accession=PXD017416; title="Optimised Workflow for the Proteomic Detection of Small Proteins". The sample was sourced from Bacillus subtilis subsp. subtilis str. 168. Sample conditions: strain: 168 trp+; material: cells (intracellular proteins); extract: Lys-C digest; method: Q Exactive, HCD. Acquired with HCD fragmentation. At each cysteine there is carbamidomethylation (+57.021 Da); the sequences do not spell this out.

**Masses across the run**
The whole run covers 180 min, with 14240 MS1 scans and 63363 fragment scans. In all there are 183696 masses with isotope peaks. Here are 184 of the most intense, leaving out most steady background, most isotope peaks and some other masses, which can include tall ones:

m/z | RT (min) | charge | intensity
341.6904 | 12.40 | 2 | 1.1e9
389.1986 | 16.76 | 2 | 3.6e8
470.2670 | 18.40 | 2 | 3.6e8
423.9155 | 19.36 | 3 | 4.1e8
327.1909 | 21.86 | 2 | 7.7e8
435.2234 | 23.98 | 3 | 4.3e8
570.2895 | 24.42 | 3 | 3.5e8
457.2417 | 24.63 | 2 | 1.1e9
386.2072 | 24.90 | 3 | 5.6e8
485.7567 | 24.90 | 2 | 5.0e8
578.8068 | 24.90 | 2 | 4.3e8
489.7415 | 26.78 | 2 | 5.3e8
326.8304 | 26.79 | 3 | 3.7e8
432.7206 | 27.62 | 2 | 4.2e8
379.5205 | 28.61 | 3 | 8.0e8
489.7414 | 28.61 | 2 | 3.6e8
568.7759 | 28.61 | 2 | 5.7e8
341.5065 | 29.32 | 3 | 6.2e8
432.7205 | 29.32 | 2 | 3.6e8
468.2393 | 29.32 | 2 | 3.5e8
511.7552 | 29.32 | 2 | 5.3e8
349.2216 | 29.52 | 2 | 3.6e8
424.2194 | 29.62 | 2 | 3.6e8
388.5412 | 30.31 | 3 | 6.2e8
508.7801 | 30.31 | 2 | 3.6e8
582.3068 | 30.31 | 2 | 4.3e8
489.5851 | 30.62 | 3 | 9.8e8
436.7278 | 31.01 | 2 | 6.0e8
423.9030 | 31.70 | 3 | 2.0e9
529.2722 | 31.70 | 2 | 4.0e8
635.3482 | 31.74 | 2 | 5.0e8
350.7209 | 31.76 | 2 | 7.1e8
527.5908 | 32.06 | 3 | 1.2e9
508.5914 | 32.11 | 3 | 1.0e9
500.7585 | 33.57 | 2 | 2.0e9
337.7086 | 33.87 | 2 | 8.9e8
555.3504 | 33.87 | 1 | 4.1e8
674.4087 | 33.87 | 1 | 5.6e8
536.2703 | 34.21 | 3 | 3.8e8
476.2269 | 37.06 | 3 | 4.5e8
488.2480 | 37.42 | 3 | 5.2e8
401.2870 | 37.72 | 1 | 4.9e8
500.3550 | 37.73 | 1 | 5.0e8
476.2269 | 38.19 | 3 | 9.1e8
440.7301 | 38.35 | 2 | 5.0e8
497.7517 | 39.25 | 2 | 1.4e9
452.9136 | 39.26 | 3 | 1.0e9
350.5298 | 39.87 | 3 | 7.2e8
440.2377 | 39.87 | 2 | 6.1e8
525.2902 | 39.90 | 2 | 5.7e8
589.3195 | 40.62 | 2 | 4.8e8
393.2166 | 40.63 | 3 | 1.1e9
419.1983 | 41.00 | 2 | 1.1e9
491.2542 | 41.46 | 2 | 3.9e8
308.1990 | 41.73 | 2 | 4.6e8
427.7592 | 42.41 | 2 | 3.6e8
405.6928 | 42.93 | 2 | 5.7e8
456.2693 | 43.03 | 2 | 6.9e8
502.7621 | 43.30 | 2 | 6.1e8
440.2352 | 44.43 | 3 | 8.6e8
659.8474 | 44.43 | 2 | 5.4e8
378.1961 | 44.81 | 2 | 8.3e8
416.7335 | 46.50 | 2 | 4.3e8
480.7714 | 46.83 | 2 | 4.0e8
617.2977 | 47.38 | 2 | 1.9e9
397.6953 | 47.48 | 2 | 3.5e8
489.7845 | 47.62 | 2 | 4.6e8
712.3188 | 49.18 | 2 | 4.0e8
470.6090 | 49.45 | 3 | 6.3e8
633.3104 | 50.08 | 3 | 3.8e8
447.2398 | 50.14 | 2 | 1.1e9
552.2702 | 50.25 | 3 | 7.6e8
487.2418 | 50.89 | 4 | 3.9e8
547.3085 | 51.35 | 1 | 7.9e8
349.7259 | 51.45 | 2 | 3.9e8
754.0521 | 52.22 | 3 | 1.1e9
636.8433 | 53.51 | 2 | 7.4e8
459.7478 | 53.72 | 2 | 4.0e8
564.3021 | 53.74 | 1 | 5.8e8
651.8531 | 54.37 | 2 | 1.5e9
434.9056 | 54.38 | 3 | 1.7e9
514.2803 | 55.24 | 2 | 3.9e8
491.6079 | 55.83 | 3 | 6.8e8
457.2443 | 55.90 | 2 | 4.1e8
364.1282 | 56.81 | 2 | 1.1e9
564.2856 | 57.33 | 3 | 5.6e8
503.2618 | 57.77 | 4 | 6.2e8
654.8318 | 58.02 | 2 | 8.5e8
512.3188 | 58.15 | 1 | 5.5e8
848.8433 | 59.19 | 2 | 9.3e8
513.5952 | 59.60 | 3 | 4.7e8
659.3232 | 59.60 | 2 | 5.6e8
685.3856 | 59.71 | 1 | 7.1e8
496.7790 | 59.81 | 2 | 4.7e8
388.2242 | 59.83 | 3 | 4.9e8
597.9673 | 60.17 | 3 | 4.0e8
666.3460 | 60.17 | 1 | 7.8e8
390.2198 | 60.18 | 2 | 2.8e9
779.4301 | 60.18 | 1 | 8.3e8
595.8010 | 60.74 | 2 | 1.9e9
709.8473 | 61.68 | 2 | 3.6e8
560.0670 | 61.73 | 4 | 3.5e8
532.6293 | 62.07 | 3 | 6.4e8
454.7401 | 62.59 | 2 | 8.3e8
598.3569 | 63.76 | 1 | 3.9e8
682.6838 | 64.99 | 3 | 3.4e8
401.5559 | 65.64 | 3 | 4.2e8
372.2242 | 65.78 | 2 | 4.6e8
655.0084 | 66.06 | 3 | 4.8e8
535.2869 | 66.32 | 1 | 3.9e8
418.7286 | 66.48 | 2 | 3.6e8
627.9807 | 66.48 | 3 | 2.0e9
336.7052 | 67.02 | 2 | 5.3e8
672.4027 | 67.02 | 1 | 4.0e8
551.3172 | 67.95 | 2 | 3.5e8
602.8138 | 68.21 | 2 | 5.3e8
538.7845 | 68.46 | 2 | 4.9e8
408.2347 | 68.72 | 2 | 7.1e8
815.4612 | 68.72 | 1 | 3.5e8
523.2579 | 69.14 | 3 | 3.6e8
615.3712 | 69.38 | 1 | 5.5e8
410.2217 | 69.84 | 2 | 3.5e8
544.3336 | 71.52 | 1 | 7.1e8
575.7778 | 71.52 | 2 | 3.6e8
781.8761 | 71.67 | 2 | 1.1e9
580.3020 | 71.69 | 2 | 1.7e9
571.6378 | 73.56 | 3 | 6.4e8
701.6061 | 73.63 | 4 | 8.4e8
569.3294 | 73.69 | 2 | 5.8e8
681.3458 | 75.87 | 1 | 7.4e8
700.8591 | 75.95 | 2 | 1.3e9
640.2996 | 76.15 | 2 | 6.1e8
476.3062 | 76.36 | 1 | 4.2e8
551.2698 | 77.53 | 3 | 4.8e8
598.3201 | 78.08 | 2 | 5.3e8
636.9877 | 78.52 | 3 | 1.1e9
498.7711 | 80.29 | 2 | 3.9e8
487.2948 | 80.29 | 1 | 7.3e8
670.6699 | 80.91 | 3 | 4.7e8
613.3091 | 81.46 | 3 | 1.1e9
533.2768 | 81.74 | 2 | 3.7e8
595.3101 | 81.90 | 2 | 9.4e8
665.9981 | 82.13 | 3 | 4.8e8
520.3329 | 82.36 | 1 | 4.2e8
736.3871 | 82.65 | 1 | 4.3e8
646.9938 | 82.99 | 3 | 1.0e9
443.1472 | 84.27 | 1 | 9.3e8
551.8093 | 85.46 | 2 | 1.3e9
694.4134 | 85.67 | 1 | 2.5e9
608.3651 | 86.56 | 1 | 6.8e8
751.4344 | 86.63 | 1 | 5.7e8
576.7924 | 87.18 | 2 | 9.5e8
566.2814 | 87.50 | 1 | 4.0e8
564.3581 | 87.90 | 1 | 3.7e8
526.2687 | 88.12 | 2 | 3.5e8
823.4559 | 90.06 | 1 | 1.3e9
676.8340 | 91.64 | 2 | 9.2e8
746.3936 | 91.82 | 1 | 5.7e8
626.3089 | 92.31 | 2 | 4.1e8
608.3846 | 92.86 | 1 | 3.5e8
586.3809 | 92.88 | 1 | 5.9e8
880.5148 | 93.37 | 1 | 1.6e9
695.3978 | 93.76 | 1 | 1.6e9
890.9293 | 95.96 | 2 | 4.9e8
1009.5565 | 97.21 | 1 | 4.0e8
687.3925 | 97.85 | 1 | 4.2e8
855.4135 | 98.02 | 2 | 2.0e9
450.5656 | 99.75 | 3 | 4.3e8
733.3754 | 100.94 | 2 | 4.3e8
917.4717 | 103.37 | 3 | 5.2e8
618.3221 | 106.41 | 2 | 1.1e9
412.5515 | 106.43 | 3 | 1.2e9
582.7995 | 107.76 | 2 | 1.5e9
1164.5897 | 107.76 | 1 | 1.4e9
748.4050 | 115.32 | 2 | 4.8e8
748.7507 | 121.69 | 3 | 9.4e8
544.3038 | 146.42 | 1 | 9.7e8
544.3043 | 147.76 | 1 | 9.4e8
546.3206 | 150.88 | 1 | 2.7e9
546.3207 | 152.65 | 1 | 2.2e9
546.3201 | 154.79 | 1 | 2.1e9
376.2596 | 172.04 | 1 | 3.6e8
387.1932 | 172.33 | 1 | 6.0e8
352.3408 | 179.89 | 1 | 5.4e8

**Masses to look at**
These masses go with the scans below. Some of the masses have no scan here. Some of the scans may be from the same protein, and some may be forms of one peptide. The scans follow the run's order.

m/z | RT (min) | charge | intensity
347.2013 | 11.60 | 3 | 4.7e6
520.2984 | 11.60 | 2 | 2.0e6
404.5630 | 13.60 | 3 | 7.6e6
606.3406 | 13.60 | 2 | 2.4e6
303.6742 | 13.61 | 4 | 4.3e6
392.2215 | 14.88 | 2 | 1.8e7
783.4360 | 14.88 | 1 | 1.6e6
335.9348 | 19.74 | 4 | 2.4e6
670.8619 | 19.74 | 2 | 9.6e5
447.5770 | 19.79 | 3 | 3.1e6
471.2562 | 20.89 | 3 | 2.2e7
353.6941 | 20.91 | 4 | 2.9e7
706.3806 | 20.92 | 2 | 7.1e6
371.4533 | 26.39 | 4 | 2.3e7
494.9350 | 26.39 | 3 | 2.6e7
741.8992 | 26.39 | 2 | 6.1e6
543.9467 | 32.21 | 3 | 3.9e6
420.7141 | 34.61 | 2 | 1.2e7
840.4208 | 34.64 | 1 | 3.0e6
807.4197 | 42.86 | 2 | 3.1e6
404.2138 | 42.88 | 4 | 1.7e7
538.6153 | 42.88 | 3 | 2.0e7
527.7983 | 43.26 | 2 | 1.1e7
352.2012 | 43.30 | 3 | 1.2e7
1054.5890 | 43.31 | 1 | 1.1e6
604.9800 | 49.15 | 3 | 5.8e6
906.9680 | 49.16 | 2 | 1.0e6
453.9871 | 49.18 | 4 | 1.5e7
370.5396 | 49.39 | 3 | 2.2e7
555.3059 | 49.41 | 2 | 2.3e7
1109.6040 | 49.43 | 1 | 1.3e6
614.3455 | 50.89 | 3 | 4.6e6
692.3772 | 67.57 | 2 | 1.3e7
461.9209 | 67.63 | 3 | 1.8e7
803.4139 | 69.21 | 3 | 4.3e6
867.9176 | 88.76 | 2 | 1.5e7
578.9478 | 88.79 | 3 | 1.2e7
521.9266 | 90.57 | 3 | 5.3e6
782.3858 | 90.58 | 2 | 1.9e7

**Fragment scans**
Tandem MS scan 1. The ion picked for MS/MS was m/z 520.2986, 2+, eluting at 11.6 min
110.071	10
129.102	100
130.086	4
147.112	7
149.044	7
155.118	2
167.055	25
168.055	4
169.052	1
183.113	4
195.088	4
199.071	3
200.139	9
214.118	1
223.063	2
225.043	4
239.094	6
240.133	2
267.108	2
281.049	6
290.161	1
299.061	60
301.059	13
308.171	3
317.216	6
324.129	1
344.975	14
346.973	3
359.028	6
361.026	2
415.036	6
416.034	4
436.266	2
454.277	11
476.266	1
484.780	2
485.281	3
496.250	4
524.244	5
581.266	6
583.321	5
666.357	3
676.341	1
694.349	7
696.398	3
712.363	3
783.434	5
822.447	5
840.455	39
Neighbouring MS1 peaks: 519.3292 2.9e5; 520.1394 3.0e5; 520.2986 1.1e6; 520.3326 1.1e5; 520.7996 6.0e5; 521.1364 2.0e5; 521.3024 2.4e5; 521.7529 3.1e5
Matches:
1) AKGSIEHGLK (very strong)
From: Small ribosomal subunit protein uS11 (rpsK, P04969)
Peak annotations: y1 +K = 147.112, y3 +GL = 317.216, y4 +H = 454.277, y5 +E = 583.321, y6 +I = 696.398, y7 +S = 783.434, y8 +G = 840.455, y9 2+ +K = 484.780, b2 +AK = 200.139, y1-H2O = 129.102, y1-NH3 = 130.086, y4-H2O = 436.266, y8-H2O = 822.447, y9-NH3 2+ = 476.266, b2-NH3 = 183.113, b3-NH3 = 240.133, HGL internal = 308.171, EHG internal = 324.129, H immonium = 110.071

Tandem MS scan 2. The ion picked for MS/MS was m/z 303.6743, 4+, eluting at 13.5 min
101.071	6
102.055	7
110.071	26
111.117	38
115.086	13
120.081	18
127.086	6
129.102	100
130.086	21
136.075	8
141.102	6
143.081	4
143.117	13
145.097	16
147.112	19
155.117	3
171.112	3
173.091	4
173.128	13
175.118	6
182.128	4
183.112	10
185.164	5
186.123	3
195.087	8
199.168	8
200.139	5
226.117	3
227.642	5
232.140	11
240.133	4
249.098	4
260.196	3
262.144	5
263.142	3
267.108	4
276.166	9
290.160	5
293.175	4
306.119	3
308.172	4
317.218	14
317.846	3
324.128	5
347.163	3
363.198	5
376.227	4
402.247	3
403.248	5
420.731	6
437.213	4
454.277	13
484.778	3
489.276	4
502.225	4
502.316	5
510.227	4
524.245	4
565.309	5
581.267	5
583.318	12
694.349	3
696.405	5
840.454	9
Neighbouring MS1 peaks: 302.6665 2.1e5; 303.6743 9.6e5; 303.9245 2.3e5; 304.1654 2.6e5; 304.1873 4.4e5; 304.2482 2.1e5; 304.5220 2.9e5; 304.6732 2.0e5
Relative to scan 1, this peptide measures about 172.09 Da heavier. The peaks in common include that scan's y1, y3, y4, y5, y6, y8 and y9 2+.
Matches:
1) TAAKGSIEHGLK (very strong)
From: Small ribosomal subunit protein uS11 (rpsK, P04969)
Peak annotations: y1 +K = 147.112, y2 +L = 260.196, y3 +G = 317.218, y4 +H = 454.277, y4 2+ = 227.642, y5 +E = 583.318, y6 +I = 696.405, y8 +GS = 840.454, y8 2+ = 420.731, y9 2+ +K = 484.778, b2 +TA = 173.091, y1-H2O = 129.102, y1-NH3 = 130.086, y5-H2O = 565.309, b3-H2O = 226.117, a2 = 145.097, EHG-H2O internal = 306.119, HGL internal = 308.172, EHG internal = 324.128, IEHG internal = 437.213, E immonium = 102.055, H immonium = 110.071

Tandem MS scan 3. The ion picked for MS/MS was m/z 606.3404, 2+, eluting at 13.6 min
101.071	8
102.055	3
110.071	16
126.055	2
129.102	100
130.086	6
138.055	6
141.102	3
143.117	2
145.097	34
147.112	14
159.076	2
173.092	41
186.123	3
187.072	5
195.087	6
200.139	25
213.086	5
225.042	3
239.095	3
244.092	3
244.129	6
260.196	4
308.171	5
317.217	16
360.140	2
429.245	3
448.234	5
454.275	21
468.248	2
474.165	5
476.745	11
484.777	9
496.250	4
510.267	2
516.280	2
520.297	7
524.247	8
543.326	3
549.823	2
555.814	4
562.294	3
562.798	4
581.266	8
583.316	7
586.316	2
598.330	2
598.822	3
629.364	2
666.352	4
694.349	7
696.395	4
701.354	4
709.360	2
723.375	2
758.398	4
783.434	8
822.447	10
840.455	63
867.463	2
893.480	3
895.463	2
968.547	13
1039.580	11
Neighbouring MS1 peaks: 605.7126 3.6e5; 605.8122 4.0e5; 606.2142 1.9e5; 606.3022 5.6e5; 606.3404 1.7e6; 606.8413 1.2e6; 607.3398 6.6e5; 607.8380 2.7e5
The same neutral mass as scan 2, in a different charge state and at about the same time. Shared peaks include that scan's y1, y2, y3, y4, y5, y6, y8 and y9 2+.
Matches:
1) TAAKGSIEHGLK (very strong)
From: Small ribosomal subunit protein uS11 (rpsK, P04969)
Peak annotations: y1 +K = 147.112, y2 +L = 260.196, y3 +G = 317.217, y4 +H = 454.275, y5 +E = 583.316, y6 +I = 696.395, y7 +S = 783.434, y8 +G = 840.455, y9 +K = 968.547, y9 2+ = 484.777, y10 +A = 1039.580, y10 2+ = 520.297, y11 2+ +A = 555.814, b2 +TA = 173.092, b3 +A = 244.129, b5 +KG = 429.245, b6 +S = 516.280, b7 +I = 629.364, b8 +E = 758.398, b9 +H = 895.463, b9 2+ = 448.234, b10 2+ +G = 476.745, y1-H2O = 129.102, y1-NH3 = 130.086, y8-H2O = 822.447, a2 = 145.097, a9 = 867.463, KG internal = 186.123, HG internal = 195.087, AK internal = 200.139, HGL internal = 308.171, E immonium = 102.055, H immonium = 110.071

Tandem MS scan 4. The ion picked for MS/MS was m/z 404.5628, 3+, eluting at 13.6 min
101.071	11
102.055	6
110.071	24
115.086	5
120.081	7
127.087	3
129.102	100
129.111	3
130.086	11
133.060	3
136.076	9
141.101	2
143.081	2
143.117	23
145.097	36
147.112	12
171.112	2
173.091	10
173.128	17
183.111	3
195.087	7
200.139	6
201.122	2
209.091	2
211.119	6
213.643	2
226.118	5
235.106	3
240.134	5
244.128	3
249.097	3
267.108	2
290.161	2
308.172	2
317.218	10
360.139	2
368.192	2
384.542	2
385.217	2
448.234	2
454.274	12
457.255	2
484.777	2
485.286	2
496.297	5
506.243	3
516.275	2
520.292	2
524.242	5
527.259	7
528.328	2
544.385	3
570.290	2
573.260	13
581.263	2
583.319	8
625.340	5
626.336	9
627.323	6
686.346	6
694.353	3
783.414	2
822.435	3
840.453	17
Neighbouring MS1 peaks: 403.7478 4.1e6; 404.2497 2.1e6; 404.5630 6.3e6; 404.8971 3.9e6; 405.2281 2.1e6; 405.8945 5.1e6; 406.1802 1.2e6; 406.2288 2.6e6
The same neutral mass as scan 3, in a different charge state and at about the same time. The peaks in common include scan 3's b9 2+, y1, y3, y4, y5, y8, y9 2+ and y10 2+.
Matches:
1) TAAKGSIEHGLK (very strong)
From: Small ribosomal subunit protein uS11 (rpsK, P04969)
Peak annotations: y1 +K = 147.112, y3 +GL = 317.218, y4 +H = 454.274, y5 +E = 583.319, y8 +GSI = 840.453, y9 2+ +K = 484.777, y10 2+ +A = 520.292, b2 +TA = 173.091, b3 +A = 244.128, b6 +KGS = 516.275, b9 2+ +IEH = 448.234, y1-H2O = 129.102, y1-NH3 = 130.086, y8-H2O = 822.435, b3-H2O = 226.118, a2 = 145.097, HGL internal = 308.172, E immonium = 102.055, H immonium = 110.071

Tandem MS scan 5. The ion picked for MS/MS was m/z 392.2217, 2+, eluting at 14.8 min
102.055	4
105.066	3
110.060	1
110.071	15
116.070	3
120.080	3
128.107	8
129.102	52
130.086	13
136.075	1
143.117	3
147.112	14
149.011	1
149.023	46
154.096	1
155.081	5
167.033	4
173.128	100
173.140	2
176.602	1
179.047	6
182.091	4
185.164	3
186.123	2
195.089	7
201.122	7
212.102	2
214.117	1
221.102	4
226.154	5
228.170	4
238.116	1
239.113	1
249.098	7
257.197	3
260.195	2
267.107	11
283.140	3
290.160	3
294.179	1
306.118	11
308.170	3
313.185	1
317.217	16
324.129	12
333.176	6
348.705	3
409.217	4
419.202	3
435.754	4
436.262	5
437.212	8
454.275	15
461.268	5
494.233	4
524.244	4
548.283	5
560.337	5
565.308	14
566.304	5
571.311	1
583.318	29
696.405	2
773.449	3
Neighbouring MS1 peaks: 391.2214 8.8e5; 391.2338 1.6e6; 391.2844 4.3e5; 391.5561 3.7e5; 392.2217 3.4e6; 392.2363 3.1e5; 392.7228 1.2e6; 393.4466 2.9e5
Compared with scan 1, the neutral mass is about 256.15 Da lighter. Shared peaks include that scan's y1, y3, y4, y5 and y6.
Matches:
1) SIEHGLK (very strong)
From: Small ribosomal subunit protein uS11 (rpsK, P04969)
Peak annotations: y1 +K = 147.112, y2 +L = 260.195, y3 +G = 317.217, y4 +H = 454.275, y5 +E = 583.318, y6 +I = 696.405, y6 2+ = 348.705, b2 +SI = 201.122, b5 +EHG = 524.244, y1-H2O = 129.102, y1-NH3 = 130.086, y4-H2O = 436.262, y5-H2O = 565.308, a2 = 173.128, HG internal = 195.089, EH-CO internal = 239.113, EH-H2O internal = 249.098, EH internal = 267.107, EHG-H2O internal = 306.118, HGL internal = 308.170, EHG internal = 324.129, IEHG internal = 437.212, E immonium = 102.055, H immonium = 110.071

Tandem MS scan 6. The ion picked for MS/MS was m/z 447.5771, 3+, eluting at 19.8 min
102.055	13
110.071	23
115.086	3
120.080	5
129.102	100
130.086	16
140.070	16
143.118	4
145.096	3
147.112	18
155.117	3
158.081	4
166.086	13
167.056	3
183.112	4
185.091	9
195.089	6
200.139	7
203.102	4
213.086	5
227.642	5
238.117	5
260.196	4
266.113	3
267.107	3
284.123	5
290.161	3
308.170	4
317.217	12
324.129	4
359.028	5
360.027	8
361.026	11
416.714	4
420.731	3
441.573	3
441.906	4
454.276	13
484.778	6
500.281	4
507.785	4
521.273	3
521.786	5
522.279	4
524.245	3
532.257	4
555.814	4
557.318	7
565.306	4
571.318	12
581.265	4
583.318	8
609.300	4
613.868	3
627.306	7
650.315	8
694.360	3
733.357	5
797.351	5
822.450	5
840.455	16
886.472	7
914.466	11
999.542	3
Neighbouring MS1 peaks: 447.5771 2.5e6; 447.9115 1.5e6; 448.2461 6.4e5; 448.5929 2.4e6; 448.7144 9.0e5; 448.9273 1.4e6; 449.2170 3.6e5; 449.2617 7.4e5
Against scan 2, this peptide measures about 129.04 Da heavier. The peaks in common include that scan's y2, y3, y4, y4 2+, y5, y8, y8 2+ and y9 2+.
Matches:
1) ETAAKGSIEHGLK (very strong)
From: Small ribosomal subunit protein uS11 (rpsK, P04969)
Peak annotations: y1 +K = 147.112, y2 +L = 260.196, y3 +G = 317.217, y4 +H = 454.276, y4 2+ = 227.642, y5 +E = 583.318, y8 +GSI = 840.455, y8 2+ = 420.731, y9 2+ +K = 484.778, y11 2+ +AA = 555.814, y1-H2O = 129.102, y1-NH3 = 130.086, y5-H2O = 565.306, y8-H2O = 822.450, b2-H2O = 213.086, b3-H2O = 284.123, b7-H2O = 627.306, b11-H2O 2+ = 532.257, a1 = 102.055, a2 = 203.102, prec-H2O 3+ = 441.573, HGL internal = 308.170, EHG internal = 324.129, H immonium = 110.071, prec-H2O 3+ isotope = 441.906

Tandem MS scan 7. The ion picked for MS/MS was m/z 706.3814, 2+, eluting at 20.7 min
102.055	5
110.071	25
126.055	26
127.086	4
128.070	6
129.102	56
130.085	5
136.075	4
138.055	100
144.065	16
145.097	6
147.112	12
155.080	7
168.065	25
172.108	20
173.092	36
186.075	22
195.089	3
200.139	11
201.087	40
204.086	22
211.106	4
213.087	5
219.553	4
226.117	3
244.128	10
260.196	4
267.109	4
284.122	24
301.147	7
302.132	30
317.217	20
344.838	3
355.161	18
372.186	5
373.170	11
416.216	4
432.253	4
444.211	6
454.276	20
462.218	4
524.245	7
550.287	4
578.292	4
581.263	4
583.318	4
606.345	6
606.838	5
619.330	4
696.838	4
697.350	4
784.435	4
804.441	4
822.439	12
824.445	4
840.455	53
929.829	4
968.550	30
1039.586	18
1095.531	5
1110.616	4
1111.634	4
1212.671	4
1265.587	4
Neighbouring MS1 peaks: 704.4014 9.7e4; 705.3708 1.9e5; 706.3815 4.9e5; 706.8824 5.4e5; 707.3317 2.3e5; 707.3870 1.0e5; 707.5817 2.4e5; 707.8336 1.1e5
Compared with scan 6, the neutral mass is about 71.04 Da heavier. The peaks in common include that scan's y1, y2, y3, y4, y5 and y8.
Matches:
1) AETAAKGSIEHGLK (very strong)
From: Small ribosomal subunit protein uS11 (rpsK, P04969)
Peak annotations: y1 +K = 147.112, y2 +L = 260.196, y3 +G = 317.217, y4 +H = 454.276, y5 +E = 583.318, y8 +GSI = 840.455, y9 +K = 968.550, y10 +A = 1039.586, y11 +A = 1110.616, y12 2+ +T = 606.345, b2 +AE = 201.087, b3 +T = 302.132, b4 +A = 373.170, b5 +A = 444.211, b11 = 1095.531, y1-H2O = 129.102, y1-NH3 = 130.085, y8-H2O = 822.439, b3-H2O = 284.122, b4-H2O = 355.161, a2 = 173.092, a5 = 416.216, HG internal = 195.089, AK internal = 200.139, TAA-H2O internal = 226.117, TAA internal = 244.128, EH internal = 267.109, E immonium = 102.055, H immonium = 110.071

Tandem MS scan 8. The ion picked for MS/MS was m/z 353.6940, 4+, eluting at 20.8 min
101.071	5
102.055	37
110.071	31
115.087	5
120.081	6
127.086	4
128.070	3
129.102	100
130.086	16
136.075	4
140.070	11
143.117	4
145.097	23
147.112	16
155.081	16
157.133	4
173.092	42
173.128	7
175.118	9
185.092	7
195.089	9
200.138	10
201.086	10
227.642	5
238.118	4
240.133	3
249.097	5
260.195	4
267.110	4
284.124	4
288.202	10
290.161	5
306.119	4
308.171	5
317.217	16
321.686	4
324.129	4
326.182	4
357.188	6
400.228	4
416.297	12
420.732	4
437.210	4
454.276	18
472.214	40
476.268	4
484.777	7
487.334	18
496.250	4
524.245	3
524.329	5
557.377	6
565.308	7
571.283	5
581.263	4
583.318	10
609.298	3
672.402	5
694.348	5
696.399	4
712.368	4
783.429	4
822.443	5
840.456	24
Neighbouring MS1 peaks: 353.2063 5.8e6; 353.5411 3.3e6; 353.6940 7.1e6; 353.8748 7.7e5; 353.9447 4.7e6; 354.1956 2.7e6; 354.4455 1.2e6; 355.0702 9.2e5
Same neutral mass as scan 7, in a different charge state and at about the same time. The peaks in common include scan 7's b2, y1, y2, y3, y4, y5 and y8.
Matches:
1) AETAAKGSIEHGLK (very strong)
From: Small ribosomal subunit protein uS11 (rpsK, P04969)
Peak annotations: y1 +K = 147.112, y2 +L = 260.195, y3 +G = 317.217, y4 +H = 454.276, y4 2+ = 227.642, y5 +E = 583.318, y6 +I = 696.399, y7 +S = 783.429, y8 +G = 840.456, y8 2+ = 420.732, y9 2+ +K = 484.777, b2 +AE = 201.086, y1-H2O = 129.102, y1-NH3 = 130.086, y5-H2O = 565.308, y8-H2O = 822.443, y9-NH3 2+ = 476.268, b3-H2O = 284.124, a2 = 173.092, EHG-H2O internal = 306.119, HGL internal = 308.171, EHG internal = 324.129, IEHG internal = 437.210, E immonium = 102.055, H immonium = 110.071

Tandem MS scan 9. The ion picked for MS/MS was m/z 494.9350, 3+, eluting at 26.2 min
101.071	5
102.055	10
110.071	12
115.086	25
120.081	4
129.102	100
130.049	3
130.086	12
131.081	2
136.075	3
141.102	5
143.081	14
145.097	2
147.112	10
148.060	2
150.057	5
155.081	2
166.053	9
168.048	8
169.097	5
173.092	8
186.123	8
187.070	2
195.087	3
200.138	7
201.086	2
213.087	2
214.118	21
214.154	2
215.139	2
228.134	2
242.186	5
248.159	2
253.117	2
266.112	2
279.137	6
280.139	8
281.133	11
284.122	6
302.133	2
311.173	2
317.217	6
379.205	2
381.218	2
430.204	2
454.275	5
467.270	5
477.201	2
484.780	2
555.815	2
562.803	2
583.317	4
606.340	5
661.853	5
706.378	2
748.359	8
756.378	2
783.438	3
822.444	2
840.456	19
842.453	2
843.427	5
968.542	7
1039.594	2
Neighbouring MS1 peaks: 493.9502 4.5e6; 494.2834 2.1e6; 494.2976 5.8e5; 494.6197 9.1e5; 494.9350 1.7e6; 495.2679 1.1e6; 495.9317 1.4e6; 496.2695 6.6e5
Compared with scan 7, this peptide measures about 71.03 Da heavier. The peaks in common include scan 7's y1, y3, y4, y5, y8, y9, y10 and y12 2+.
Matches:
1) AAETAAKGSIEHGLK (very strong)
From: Small ribosomal subunit protein uS11 (rpsK, P04969)
Peak annotations: y1 +K = 147.112, y3 +GL = 317.217, y4 +H = 454.275, y5 +E = 583.317, y7 +SI = 783.438, y8 +G = 840.456, y9 +K = 968.542, y9 2+ = 484.780, y10 +A = 1039.594, y11 2+ +A = 555.815, y12 2+ +T = 606.340, y14 2+ +AE = 706.378, b2 +AA = 143.081, y1-H2O = 129.102, y1-NH3 = 130.086, y2-H2O = 242.186, y8-H2O = 822.444, y13-H2O 2+ = 661.853, a2 = 115.086, AET-H2O internal = 284.122, AET internal = 302.133, E immonium = 102.055, H immonium = 110.071

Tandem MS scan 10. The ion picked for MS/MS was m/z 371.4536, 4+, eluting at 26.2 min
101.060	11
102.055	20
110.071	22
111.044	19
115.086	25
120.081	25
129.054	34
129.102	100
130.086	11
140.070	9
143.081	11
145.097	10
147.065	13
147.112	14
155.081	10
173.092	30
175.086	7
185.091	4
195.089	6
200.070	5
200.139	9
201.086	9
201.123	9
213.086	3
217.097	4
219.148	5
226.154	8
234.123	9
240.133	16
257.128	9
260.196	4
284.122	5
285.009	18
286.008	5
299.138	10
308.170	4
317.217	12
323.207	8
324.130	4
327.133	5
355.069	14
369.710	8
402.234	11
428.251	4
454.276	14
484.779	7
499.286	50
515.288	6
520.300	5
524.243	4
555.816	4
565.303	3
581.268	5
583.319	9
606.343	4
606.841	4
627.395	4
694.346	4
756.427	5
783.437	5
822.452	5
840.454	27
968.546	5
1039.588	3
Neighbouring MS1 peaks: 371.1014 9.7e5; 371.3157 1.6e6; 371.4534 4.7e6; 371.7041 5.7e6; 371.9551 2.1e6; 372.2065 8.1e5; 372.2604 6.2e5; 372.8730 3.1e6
Same neutral mass as scan 9, in a different charge state and at about the same time. The peaks in common include that scan's y5, y7, y8, y9, y9 2+, y10, y11 2+ and y12 2+.
Matches:
1) AAETAAKGSIEHGLK (very strong)
From: Small ribosomal subunit protein uS11 (rpsK, P04969)
Peak annotations: y1 +K = 147.112, y2 +L = 260.196, y3 +G = 317.217, y4 +H = 454.276, y5 +E = 583.319, y7 +SI = 783.437, y8 +G = 840.454, y9 +K = 968.546, y9 2+ = 484.779, y10 +A = 1039.588, y10 2+ = 520.300, y11 2+ +A = 555.816, y12 2+ +T = 606.343, b2 +AA = 143.081, y1-H2O = 129.102, y1-NH3 = 130.086, y5-H2O = 565.303, y8-H2O = 822.452, a2 = 115.086, HGL internal = 308.170, EHG internal = 324.130, E immonium = 102.055, H immonium = 110.071, y12 2+ isotope = 606.841

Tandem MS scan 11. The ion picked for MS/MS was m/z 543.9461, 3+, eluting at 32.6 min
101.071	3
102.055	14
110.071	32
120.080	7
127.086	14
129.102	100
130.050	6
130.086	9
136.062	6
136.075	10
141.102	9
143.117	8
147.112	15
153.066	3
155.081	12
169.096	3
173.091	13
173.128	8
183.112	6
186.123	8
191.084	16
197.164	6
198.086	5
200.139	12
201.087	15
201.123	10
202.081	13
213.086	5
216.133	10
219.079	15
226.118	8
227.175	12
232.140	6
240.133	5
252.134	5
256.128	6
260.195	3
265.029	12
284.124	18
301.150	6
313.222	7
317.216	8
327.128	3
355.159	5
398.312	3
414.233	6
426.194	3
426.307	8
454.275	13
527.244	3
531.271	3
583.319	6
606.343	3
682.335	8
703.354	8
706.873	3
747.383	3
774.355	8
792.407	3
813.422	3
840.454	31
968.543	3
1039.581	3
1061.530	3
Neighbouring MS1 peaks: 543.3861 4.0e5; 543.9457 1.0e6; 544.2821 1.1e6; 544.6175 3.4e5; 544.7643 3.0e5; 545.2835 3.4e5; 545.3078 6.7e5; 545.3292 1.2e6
Against scan 10, this peptide measures about 147.03 Da heavier. Shared peaks include that scan's y2, y3, y4, y5, y8, y9, y10 and y12 2+.
Matches:
1) M(ox)AAETAAKGSIEHGLK (very strong)
From: Small ribosomal subunit protein uS11 (rpsK, P04969)
Peak annotations: y1 +K = 147.112, y2 +L = 260.195, y3 +G = 317.216, y4 +H = 454.275, y5 +E = 583.319, y8 +GSI = 840.454, y9 +K = 968.543, y10 +A = 1039.581, y12 2+ +TA = 606.343, b2 +M(ox)A = 219.079, y1-H2O = 129.102, y1-NH3 = 130.086, b2-CH4SO = 155.081, b3-CH4SO = 226.118, b4-CH4SO = 355.159, b6-CH4SO = 527.244, a2 = 191.084, E immonium = 102.055, H immonium = 110.071

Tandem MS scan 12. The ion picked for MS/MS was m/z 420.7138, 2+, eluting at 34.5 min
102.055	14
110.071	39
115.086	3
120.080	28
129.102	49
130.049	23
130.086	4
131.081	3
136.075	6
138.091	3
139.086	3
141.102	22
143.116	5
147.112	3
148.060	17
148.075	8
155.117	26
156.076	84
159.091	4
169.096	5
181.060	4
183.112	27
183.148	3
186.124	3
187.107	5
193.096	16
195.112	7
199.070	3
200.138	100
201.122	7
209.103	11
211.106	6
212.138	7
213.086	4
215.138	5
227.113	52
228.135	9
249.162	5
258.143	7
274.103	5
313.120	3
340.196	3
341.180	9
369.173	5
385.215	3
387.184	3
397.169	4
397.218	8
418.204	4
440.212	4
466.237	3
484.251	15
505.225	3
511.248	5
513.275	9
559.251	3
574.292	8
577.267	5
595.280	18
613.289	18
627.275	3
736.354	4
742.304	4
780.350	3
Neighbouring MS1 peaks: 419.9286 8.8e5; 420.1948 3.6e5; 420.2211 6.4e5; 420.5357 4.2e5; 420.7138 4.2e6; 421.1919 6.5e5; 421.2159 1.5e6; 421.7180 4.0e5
Matches:
1) NIESGIAH (very strong)
From: Small ribosomal subunit protein uS11 (rpsK, P04969)
Peak annotations: y1 +H = 156.076, y2 +A = 227.113, y3 +I = 340.196, y4 +G = 397.218, y5 +S = 484.251, y6 +E = 613.289, b2 +NI = 228.135, y2-H2O = 209.103, y5-H2O = 466.237, y6-H2O = 595.280, b2-NH3 = 211.106, a2 = 200.138, SGI internal = 258.143, ESG internal = 274.103, IESG internal = 387.184, E immonium = 102.055, H immonium = 110.071

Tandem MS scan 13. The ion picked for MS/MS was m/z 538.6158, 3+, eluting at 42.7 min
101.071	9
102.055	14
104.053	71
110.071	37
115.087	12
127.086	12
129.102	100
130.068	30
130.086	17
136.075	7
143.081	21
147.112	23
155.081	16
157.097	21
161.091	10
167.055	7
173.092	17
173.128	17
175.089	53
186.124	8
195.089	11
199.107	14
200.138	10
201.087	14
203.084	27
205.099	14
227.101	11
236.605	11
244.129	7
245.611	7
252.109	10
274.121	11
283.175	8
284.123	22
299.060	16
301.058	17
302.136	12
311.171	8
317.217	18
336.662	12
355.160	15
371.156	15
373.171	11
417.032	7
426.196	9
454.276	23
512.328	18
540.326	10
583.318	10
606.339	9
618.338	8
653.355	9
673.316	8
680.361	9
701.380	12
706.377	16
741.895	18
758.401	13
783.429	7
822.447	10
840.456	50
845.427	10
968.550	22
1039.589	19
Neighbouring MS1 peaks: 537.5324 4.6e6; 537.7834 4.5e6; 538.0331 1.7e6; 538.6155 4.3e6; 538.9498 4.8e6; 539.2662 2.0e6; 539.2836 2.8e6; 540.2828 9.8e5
Against scan 11, this peptide measures about 15.99 Da lighter. Shared peaks include that scan's y1, y3, y4, y5, y8, y9, y10 and y12 2+. Shifted by that mass: that scan's b2 to 203.084.
Matches:
1) MAAETAAKGSIEHGLK (very strong)
From: Small ribosomal subunit protein uS11 (rpsK, P04969)
Peak annotations: y1 +K = 147.112, y3 +GL = 317.217, y4 +H = 454.276, y5 +E = 583.318, y7 +SI = 783.429, y8 +G = 840.456, y9 +K = 968.550, y10 +A = 1039.589, y12 2+ +TA = 606.339, y14 2+ +AE = 706.377, y15 2+ +A = 741.895, b2 +MA = 203.084, b3 +A = 274.121, y1-H2O = 129.102, y1-NH3 = 130.086, y8-H2O = 822.447, a2 = 175.089, AA-CO internal = 115.087, AA internal = 143.081, TA-H2O internal = 155.081, TA internal = 173.092, KG internal = 186.124, HG internal = 195.089, AK internal = 200.138, AE internal = 201.087, TAA internal = 244.129, AAET internal = 373.171, E immonium = 102.055, M immonium = 104.053, H immonium = 110.071

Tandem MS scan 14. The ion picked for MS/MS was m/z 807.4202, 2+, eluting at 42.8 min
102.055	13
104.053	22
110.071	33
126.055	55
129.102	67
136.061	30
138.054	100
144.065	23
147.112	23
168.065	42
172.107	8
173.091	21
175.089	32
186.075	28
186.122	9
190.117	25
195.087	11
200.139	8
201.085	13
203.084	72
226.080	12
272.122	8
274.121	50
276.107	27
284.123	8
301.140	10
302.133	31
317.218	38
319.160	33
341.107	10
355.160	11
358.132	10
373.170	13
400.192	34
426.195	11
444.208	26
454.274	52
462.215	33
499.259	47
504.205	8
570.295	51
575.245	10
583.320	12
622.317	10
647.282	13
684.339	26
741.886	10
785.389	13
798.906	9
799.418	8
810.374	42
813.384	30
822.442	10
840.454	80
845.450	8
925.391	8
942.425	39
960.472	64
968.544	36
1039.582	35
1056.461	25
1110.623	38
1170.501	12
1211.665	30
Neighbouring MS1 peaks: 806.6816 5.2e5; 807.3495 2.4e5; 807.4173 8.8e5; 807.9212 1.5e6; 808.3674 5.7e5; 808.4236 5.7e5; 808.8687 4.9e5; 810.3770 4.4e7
Same neutral mass as scan 13, at another charge and at about the same time. The peaks in common include that scan's y1, y3, y4, y5, y8, y9, y10 and y15 2+.
Matches:
1) MAAETAAKGSIEHGLK (very strong)
From: Small ribosomal subunit protein uS11 (rpsK, P04969)
Peak annotations: y1 +K = 147.112, y3 +GL = 317.218, y4 +H = 454.274, y5 +E = 583.320, y8 +GSI = 840.454, y9 +K = 968.544, y10 +A = 1039.582, y11 +A = 1110.623, y12 +T = 1211.665, y15 2+ +AAE = 741.886, b2 +MA = 203.084, b3 +A = 274.121, b5 +ET = 504.205, b6 +A = 575.245, y1-H2O = 129.102, y8-H2O = 822.442, b9-H2O = 813.384, a2 = 175.089, prec-NH3 2+ = 798.906, AAE internal = 272.122, AET-H2O internal = 284.123, AET internal = 302.133, AAET internal = 373.170, E immonium = 102.055, M immonium = 104.053, H immonium = 110.071

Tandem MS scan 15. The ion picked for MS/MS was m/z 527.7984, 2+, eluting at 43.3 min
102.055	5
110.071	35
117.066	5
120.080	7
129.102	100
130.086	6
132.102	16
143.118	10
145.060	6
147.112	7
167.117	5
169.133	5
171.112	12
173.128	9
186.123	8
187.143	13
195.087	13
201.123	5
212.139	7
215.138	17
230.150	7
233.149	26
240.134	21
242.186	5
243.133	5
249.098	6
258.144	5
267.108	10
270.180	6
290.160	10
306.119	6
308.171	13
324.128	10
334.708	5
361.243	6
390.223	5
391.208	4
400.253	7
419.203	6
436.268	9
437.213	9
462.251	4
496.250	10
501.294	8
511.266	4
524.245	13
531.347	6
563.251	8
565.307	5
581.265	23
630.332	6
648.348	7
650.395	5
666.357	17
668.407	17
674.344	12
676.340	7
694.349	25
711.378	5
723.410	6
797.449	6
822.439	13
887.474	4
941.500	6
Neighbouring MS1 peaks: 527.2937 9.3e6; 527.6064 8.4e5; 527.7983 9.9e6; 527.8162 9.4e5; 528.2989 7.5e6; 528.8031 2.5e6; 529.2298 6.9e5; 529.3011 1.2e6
Matches:
1) GSIEHGLKTL (very strong)
From: Small ribosomal subunit protein uS11 (rpsK, P04969)
Peak annotations: y1 +L = 132.102, y2 +T = 233.149, y3 +K = 361.243, y5 +GL = 531.347, y6 +H = 668.407, y6 2+ = 334.708, y7 +E = 797.449, b2 +GS = 145.060, b3 +I = 258.144, b5 +EH = 524.245, b6 +G = 581.265, b7 +L = 694.349, b8 +K = 822.439, b9 2+ +T = 462.251, y2-H2O = 215.138, y6-H2O = 650.395, y7-H2O 2+ = 390.223, b3-H2O = 240.134, b6-H2O = 563.251, b7-H2O = 676.340, a2 = 117.066, a3 = 230.150, a5 = 496.250, a7 = 666.357, GL-CO internal = 143.118, GL internal = 171.112, SI-CO internal = 173.128, HG internal = 195.087, SI internal = 201.123, LK internal = 242.186, IE internal = 243.133, EH-H2O internal = 249.098, EH internal = 267.108, EHG-H2O internal = 306.119, HGL internal = 308.171, EHG internal = 324.128, GLKT internal = 400.253, HGLK internal = 436.268, IEHG internal = 437.213, E immonium = 102.055, H immonium = 110.071

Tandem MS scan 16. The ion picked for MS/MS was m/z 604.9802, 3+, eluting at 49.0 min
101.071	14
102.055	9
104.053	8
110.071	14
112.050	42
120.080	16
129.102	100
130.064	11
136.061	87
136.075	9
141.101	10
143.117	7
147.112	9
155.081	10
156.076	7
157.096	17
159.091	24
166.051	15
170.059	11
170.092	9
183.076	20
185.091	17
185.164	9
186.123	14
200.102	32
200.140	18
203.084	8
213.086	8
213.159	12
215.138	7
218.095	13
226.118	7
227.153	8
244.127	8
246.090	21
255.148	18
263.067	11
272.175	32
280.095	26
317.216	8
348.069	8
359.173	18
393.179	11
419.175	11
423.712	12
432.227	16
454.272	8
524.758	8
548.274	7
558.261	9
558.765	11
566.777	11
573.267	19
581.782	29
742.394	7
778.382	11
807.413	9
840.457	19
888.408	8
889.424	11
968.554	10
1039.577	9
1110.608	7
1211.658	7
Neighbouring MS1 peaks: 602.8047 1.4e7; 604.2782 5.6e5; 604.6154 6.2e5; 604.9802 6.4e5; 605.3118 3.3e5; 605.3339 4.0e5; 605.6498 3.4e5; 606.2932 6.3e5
Relative to scan 14, this peptide measures about 199.09 Da heavier. The peaks in common include scan 14's y1, y3, y4, y8, y9, y10, y11 and y12.
Matches:
1) AQMAAETAAKGSIEHGLK (very strong)
From: Small ribosomal subunit protein uS11 (rpsK, P04969)
Peak annotations: y1 +K = 147.112, y3 +GL = 317.216, y4 +H = 454.272, y8 = 840.457, y9 +K = 968.554, y10 +A = 1039.577, y11 +A = 1110.608, y12 +T = 1211.658, y16 2+ = 807.413, b2 +AQ = 200.102, y1-H2O = 129.102, b2-NH3 = 183.076, Q immonium = 101.071, E immonium = 102.055, M immonium = 104.053, H immonium = 110.071

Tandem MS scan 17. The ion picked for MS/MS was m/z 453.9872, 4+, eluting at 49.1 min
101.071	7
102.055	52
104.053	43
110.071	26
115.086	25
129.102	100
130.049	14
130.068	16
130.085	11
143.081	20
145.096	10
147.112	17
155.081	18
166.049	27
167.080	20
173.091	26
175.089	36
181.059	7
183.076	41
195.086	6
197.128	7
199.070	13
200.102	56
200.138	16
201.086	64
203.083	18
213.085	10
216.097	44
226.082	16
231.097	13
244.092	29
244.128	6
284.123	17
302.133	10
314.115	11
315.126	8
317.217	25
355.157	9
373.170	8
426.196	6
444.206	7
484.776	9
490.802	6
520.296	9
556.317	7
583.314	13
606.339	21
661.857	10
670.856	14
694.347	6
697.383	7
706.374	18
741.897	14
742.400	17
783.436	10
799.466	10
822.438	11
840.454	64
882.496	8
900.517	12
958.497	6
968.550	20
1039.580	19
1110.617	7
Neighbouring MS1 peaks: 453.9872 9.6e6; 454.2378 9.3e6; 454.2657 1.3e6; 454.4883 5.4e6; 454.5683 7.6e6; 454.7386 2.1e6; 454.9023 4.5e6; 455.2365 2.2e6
Same neutral mass as scan 16, at another charge and at about the same time. Shared peaks include scan 16's b2, y1, y3, y8, y9, y10 and y11.
Matches:
1) AQMAAETAAKGSIEHGLK (very strong)
From: Small ribosomal subunit protein uS11 (rpsK, P04969)
Peak annotations: y1 +K = 147.112, y3 +GL = 317.217, y5 +EH = 583.314, y7 +SI = 783.436, y8 +G = 840.454, y9 +K = 968.550, y9 2+ = 484.776, y10 +A = 1039.580, y10 2+ = 520.296, y11 +A = 1110.617, y12 2+ +T = 606.339, y13 2+ +E = 670.856, y14 2+ +A = 706.374, y15 2+ +A = 741.897, b2 +AQ = 200.102, y1-H2O = 129.102, y1-NH3 = 130.085, y8-H2O = 822.438, y13-H2O 2+ = 661.857, y14-H2O 2+ = 697.383, b2-NH3 = 183.076, b3-NH3 = 314.115, TAA internal = 244.128, AET-H2O internal = 284.123, AET internal = 302.133, AAET internal = 373.170, Q immonium = 101.071, E immonium = 102.055, M immonium = 104.053, H immonium = 110.071, y15 2+ isotope = 742.400

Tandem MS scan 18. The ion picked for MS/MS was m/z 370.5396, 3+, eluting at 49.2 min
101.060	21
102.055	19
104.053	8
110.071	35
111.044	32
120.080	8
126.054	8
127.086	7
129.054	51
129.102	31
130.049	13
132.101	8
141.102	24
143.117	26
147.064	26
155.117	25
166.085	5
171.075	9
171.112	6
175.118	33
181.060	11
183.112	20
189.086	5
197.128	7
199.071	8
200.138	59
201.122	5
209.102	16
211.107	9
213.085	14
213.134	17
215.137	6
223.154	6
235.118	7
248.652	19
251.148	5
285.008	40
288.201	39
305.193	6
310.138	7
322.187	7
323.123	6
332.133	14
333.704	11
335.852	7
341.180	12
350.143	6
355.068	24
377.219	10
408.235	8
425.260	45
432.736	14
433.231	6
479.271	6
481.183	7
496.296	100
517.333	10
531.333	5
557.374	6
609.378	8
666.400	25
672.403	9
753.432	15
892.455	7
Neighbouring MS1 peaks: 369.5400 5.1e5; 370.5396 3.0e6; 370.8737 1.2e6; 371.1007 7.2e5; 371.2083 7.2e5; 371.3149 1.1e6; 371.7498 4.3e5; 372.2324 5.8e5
Relative to scan 12, the neutral mass is about 269.18 Da heavier. Moved by the same mass: that scan's y1 to 425.260 (y3 here), y2 to 496.296 (y4 here), y3 to 609.378 (y5 here), y4 to 666.400 (y6 here), y5 to 753.432 (y7 here).
Matches:
1) NIESGIAHIR (very strong)
From: Small ribosomal subunit protein uS11 (rpsK, P04969)
Peak annotations: y1 +R = 175.118, y2 +I = 288.201, y3 +H = 425.260, y3 2+ = 213.134, y4 +A = 496.296, y4 2+ = 248.652, y5 +I = 609.378, y5 2+ = 305.193, y6 +G = 666.400, y6 2+ = 333.704, y7 +S = 753.432, y7 2+ = 377.219, y3-NH3 = 408.235, y4-NH3 = 479.271, y8-H2O 2+ = 432.736, y8-NH3 2+ = 433.231, b2-NH3 = 211.107, a2 = 200.138, GI-CO internal = 143.117, GI internal = 171.112, AH internal = 209.102, HI-CO internal = 223.154, HI internal = 251.148, IAH internal = 322.187, E immonium = 102.055, H immonium = 110.071

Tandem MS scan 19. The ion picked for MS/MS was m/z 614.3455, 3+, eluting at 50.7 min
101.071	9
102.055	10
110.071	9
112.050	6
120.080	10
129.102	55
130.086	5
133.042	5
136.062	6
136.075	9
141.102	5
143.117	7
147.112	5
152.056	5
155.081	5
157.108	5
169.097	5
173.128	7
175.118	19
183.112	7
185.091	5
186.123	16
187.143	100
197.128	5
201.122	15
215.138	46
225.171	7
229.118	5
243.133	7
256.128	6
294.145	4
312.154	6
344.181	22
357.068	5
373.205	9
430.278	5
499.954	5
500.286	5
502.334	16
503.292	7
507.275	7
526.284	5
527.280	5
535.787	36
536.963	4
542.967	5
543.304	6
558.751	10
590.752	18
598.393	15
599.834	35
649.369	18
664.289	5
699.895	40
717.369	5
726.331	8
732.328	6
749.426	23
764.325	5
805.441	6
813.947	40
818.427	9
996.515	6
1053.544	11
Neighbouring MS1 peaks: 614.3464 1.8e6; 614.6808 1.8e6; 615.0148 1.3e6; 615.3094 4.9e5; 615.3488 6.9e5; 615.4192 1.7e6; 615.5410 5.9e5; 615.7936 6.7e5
Matches:
1) TLEVTVKGPGSGREAAIR (very strong)
From: Small ribosomal subunit protein uS11 (rpsK, P04969)
Peak annotations: y1 +R = 175.118, y4 +AAI = 430.278, y10 2+ = 507.275, y11 2+ +G = 535.787, y12 2+ +K = 599.834, y13 2+ +V = 649.369, y14 2+ +T = 699.895, y15 2+ +V = 749.426, y15 3+ = 499.954, y16 2+ +E = 813.947, y16 3+ = 542.967, b2 +TL = 215.138, b3 +E = 344.181, y1-H2O = 157.108, y10-NH3 = 996.515, y11-NH3 = 1053.544, y16-NH3 2+ = 805.441, b2-H2O = 197.128, b5-H2O = 526.284, a2 = 187.143, GP internal = 155.081, VT-CO internal = 173.128, VT-H2O internal = 183.112, KG internal = 186.123, VT internal = 201.122, EV internal = 229.118, LE internal = 243.133, E immonium = 102.055, y15 3+ isotope = 500.286, y16 3+ isotope = 543.304

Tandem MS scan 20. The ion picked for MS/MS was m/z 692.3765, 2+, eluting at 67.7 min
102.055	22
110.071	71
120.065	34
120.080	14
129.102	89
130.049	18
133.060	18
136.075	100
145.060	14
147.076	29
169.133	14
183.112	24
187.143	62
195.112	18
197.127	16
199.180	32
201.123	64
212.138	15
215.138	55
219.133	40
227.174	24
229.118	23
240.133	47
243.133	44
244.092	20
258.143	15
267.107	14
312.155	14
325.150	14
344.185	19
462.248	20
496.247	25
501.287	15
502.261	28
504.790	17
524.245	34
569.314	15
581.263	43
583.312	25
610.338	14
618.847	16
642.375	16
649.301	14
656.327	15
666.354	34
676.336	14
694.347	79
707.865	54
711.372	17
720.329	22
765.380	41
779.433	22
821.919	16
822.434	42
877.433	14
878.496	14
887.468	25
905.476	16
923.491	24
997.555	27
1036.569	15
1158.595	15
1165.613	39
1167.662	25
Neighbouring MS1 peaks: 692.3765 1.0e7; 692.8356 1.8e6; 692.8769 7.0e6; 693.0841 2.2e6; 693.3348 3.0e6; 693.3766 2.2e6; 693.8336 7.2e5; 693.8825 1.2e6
Compared with scan 15, this peptide measures about 329.16 Da heavier. The peaks in common include scan 15's b2, b3, b5, b6, b7, b8 and b9 2+. Moved by the same mass: scan 15's y6 to 997.555 (y9 here).
Matches:
1) GSIEHGLKTLEVT (very strong)
From: Small ribosomal subunit protein uS11 (rpsK, P04969)
Peak annotations: y1 +T = 120.065, y2 +V = 219.133, y9 = 997.555, b2 +GS = 145.060, b3 +I = 258.143, b5 +EH = 524.245, b6 +G = 581.263, b7 +L = 694.347, b8 +K = 822.434, b9 +T = 923.491, b9 2+ = 462.248, b10 +L = 1036.569, b11 +E = 1165.613, b11 2+ = 583.312, y1-H2O = 102.055, y2-H2O = 201.123, b3-H2O = 240.133, b7-H2O = 676.336, b9-H2O = 905.476, a5 = 496.247, a7 = 666.354, H immonium = 110.071

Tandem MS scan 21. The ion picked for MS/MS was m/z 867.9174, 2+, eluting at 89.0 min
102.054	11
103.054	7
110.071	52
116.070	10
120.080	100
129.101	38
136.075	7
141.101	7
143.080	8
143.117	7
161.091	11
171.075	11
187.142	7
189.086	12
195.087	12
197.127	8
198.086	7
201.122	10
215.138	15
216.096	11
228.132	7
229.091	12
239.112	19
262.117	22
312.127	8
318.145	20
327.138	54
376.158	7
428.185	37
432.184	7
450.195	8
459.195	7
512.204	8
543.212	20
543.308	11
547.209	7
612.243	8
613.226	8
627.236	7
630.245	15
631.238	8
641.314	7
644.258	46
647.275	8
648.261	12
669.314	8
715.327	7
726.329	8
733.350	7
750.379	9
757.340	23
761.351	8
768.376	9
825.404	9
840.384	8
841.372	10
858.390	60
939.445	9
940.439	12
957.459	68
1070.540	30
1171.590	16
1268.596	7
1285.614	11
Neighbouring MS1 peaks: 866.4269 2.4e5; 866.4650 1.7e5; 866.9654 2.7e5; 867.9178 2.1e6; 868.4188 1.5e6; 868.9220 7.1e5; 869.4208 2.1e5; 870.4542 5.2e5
Matches:
1) STFNNTIVTITDTHGN (very strong)
From: Small ribosomal subunit protein uS11 (rpsK, P04969)
Peak annotations: y3 +HGN = 327.138, y4 +T = 428.185, y5 +D = 543.212, y6 +T = 644.258, y7 +I = 757.340, y8 +T = 858.390, y9 +V = 957.459, y10 +I = 1070.540, y11 +T = 1171.590, b2 +ST = 189.086, b4 +FN = 450.195, y6-NH3 = 627.236, y8-H2O = 840.384, y9-H2O = 939.445, y9-NH3 = 940.439, y12-NH3 = 1268.596, b2-H2O = 171.075, b3-H2O = 318.145, b4-H2O = 432.184, b5-NH3 = 547.209, b6-H2O = 647.275, b6-NH3 = 648.261, a2 = 161.091, TI-CO internal = 187.142, HG internal = 195.087, TI-H2O internal = 197.127, NT-H2O internal = 198.086, VT internal = 201.122, TI internal = 215.138, NT internal = 216.096, NN internal = 229.091, TH internal = 239.112, FN internal = 262.117, FNN internal = 376.158, H immonium = 110.071, F immonium = 120.080

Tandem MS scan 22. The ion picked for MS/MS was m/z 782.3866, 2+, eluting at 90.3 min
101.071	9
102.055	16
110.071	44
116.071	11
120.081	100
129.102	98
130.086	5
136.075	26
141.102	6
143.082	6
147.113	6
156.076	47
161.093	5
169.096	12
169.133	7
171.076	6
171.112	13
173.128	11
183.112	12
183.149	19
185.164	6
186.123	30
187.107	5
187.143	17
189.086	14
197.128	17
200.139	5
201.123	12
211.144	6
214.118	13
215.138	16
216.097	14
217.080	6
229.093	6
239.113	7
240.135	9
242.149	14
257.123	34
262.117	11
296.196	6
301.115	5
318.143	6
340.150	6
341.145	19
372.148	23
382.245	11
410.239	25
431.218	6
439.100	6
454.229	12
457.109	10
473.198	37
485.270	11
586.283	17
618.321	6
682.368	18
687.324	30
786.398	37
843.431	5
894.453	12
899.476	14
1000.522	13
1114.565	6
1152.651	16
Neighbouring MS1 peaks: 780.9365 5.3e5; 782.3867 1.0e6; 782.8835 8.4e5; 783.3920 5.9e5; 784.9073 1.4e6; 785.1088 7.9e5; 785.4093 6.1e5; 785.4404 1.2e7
Against scan 21, this peptide measures about 171.06 Da lighter. Recurring here: scan 21's b2. Moved by the same mass: scan 21's y3 to 156.076 (y1 here), y4 to 257.123 (y2 here), y5 to 372.148 (y3 here), y6 to 473.198 (y4 here), y7 to 586.283 (y5 here).
Matches:
1) STFNNTIVTITDTH (very strong)
From: Small ribosomal subunit protein uS11 (rpsK, P04969)
Peak annotations: y1 +H = 156.076, y2 +T = 257.123, y3 +D = 372.148, y4 +T = 473.198, y5 +I = 586.283, y6 +T = 687.324, y7 +V = 786.398, y8 +I = 899.476, y9 +T = 1000.522, y10 +N = 1114.565, b2 +ST = 189.086, y2-H2O = 239.113, b2-H2O = 171.076, b3-H2O = 318.143, a2 = 161.093, VT-CO internal = 173.128, VT-H2O internal = 183.112, TI-CO internal = 187.143, TI-H2O internal = 197.128, VT internal = 201.123, TI internal = 215.138, NT internal = 216.097, TD internal = 217.080, NN internal = 229.093, FN internal = 262.117, H immonium = 110.071, F immonium = 120.081

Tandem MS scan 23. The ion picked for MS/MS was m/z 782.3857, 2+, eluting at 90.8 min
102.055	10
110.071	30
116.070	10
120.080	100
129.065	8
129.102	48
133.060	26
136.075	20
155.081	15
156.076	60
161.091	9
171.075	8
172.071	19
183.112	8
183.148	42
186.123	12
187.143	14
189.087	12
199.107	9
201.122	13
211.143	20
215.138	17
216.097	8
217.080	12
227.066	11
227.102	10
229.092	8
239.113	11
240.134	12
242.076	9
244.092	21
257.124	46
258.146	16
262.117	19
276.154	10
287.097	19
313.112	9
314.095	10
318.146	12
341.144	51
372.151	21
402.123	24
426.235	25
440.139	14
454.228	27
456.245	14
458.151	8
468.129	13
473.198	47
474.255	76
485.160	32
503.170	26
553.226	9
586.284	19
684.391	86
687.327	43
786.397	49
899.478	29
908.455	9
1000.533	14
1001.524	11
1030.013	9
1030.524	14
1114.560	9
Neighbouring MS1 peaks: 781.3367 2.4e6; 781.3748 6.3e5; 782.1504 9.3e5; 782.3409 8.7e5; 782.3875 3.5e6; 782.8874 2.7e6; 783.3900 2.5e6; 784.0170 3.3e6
The same precursor as scan 22. Recurring here: scan 22's y3, y4, y5, y6, y7, y8, y9 and y10.
Matches:
1) STFNNTIVTITDTH (very strong)
From: Small ribosomal subunit protein uS11 (rpsK, P04969)
Peak annotations: y1 +H = 156.076, y2 +T = 257.124, y3 +D = 372.151, y4 +T = 473.198, y5 +I = 586.284, y6 +T = 687.327, y7 +V = 786.397, y8 +I = 899.478, y9 +T = 1000.533, y10 +N = 1114.560, b2 +ST = 189.087, y2-H2O = 239.113, b2-H2O = 171.075, b3-H2O = 318.146, a2 = 161.091, H immonium = 110.071, F immonium = 120.080

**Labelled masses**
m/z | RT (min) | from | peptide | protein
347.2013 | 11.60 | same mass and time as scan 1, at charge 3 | AKGSIEHGLK | rpsK
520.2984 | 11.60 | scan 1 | AKGSIEHGLK | rpsK
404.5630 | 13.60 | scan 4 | TAAKGSIEHGLK | rpsK
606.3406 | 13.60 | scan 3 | TAAKGSIEHGLK | rpsK
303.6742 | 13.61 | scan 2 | TAAKGSIEHGLK | rpsK
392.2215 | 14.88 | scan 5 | SIEHGLK | rpsK
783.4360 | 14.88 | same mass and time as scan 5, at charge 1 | SIEHGLK | rpsK
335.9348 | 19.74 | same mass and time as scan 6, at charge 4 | ETAAKGSIEHGLK | rpsK
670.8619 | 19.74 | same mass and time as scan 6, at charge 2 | ETAAKGSIEHGLK | rpsK
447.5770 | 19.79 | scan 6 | ETAAKGSIEHGLK | rpsK
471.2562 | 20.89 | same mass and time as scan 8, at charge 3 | AETAAKGSIEHGLK | rpsK
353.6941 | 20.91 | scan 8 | AETAAKGSIEHGLK | rpsK
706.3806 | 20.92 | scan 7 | AETAAKGSIEHGLK | rpsK
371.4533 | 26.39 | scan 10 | AAETAAKGSIEHGLK | rpsK
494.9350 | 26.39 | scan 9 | AAETAAKGSIEHGLK | rpsK
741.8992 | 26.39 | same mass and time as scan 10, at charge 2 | AAETAAKGSIEHGLK | rpsK
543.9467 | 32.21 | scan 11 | M(ox)AAETAAKGSIEHGLK | rpsK
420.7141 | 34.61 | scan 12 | NIESGIAH | rpsK
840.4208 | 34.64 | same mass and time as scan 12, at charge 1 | NIESGIAH | rpsK
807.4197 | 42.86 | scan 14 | MAAETAAKGSIEHGLK | rpsK
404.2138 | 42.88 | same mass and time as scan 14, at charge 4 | MAAETAAKGSIEHGLK | rpsK
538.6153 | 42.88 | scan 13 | MAAETAAKGSIEHGLK | rpsK
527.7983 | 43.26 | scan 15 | GSIEHGLKTL | rpsK
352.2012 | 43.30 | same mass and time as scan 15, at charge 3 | GSIEHGLKTL | rpsK
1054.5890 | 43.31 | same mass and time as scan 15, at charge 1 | GSIEHGLKTL | rpsK
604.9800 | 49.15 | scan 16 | AQMAAETAAKGSIEHGLK | rpsK
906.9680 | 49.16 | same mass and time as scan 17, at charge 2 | AQMAAETAAKGSIEHGLK | rpsK
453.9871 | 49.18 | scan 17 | AQMAAETAAKGSIEHGLK | rpsK
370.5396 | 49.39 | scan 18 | NIESGIAHIR | rpsK
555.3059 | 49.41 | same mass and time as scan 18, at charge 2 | NIESGIAHIR | rpsK
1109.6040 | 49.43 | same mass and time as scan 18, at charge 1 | NIESGIAHIR | rpsK
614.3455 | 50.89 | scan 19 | TLEVTVKGPGSGREAAIR | rpsK
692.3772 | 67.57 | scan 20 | GSIEHGLKTLEVT | rpsK
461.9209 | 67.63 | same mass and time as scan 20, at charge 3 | GSIEHGLKTLEVT | rpsK
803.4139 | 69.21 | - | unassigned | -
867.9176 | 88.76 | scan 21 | STFNNTIVTITDTHGN | rpsK
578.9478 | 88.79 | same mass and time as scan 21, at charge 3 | STFNNTIVTITDTHGN | rpsK
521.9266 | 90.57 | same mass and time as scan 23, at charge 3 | STFNNTIVTITDTH | rpsK
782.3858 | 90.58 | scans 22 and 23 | STFNNTIVTITDTH | rpsK

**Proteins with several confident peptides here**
- Scans 1, 2, 3, 4, 5, 6, 7, 8, 9, 10, 11, 12, 13, 14, 15, 16, 17, 18, 19, 20, 21, 22 and 23: 15 peptides of Small ribosomal subunit protein uS11 (rpsK, P04969). These scans cover residues 17-42 and 65-100 of its 131 residues.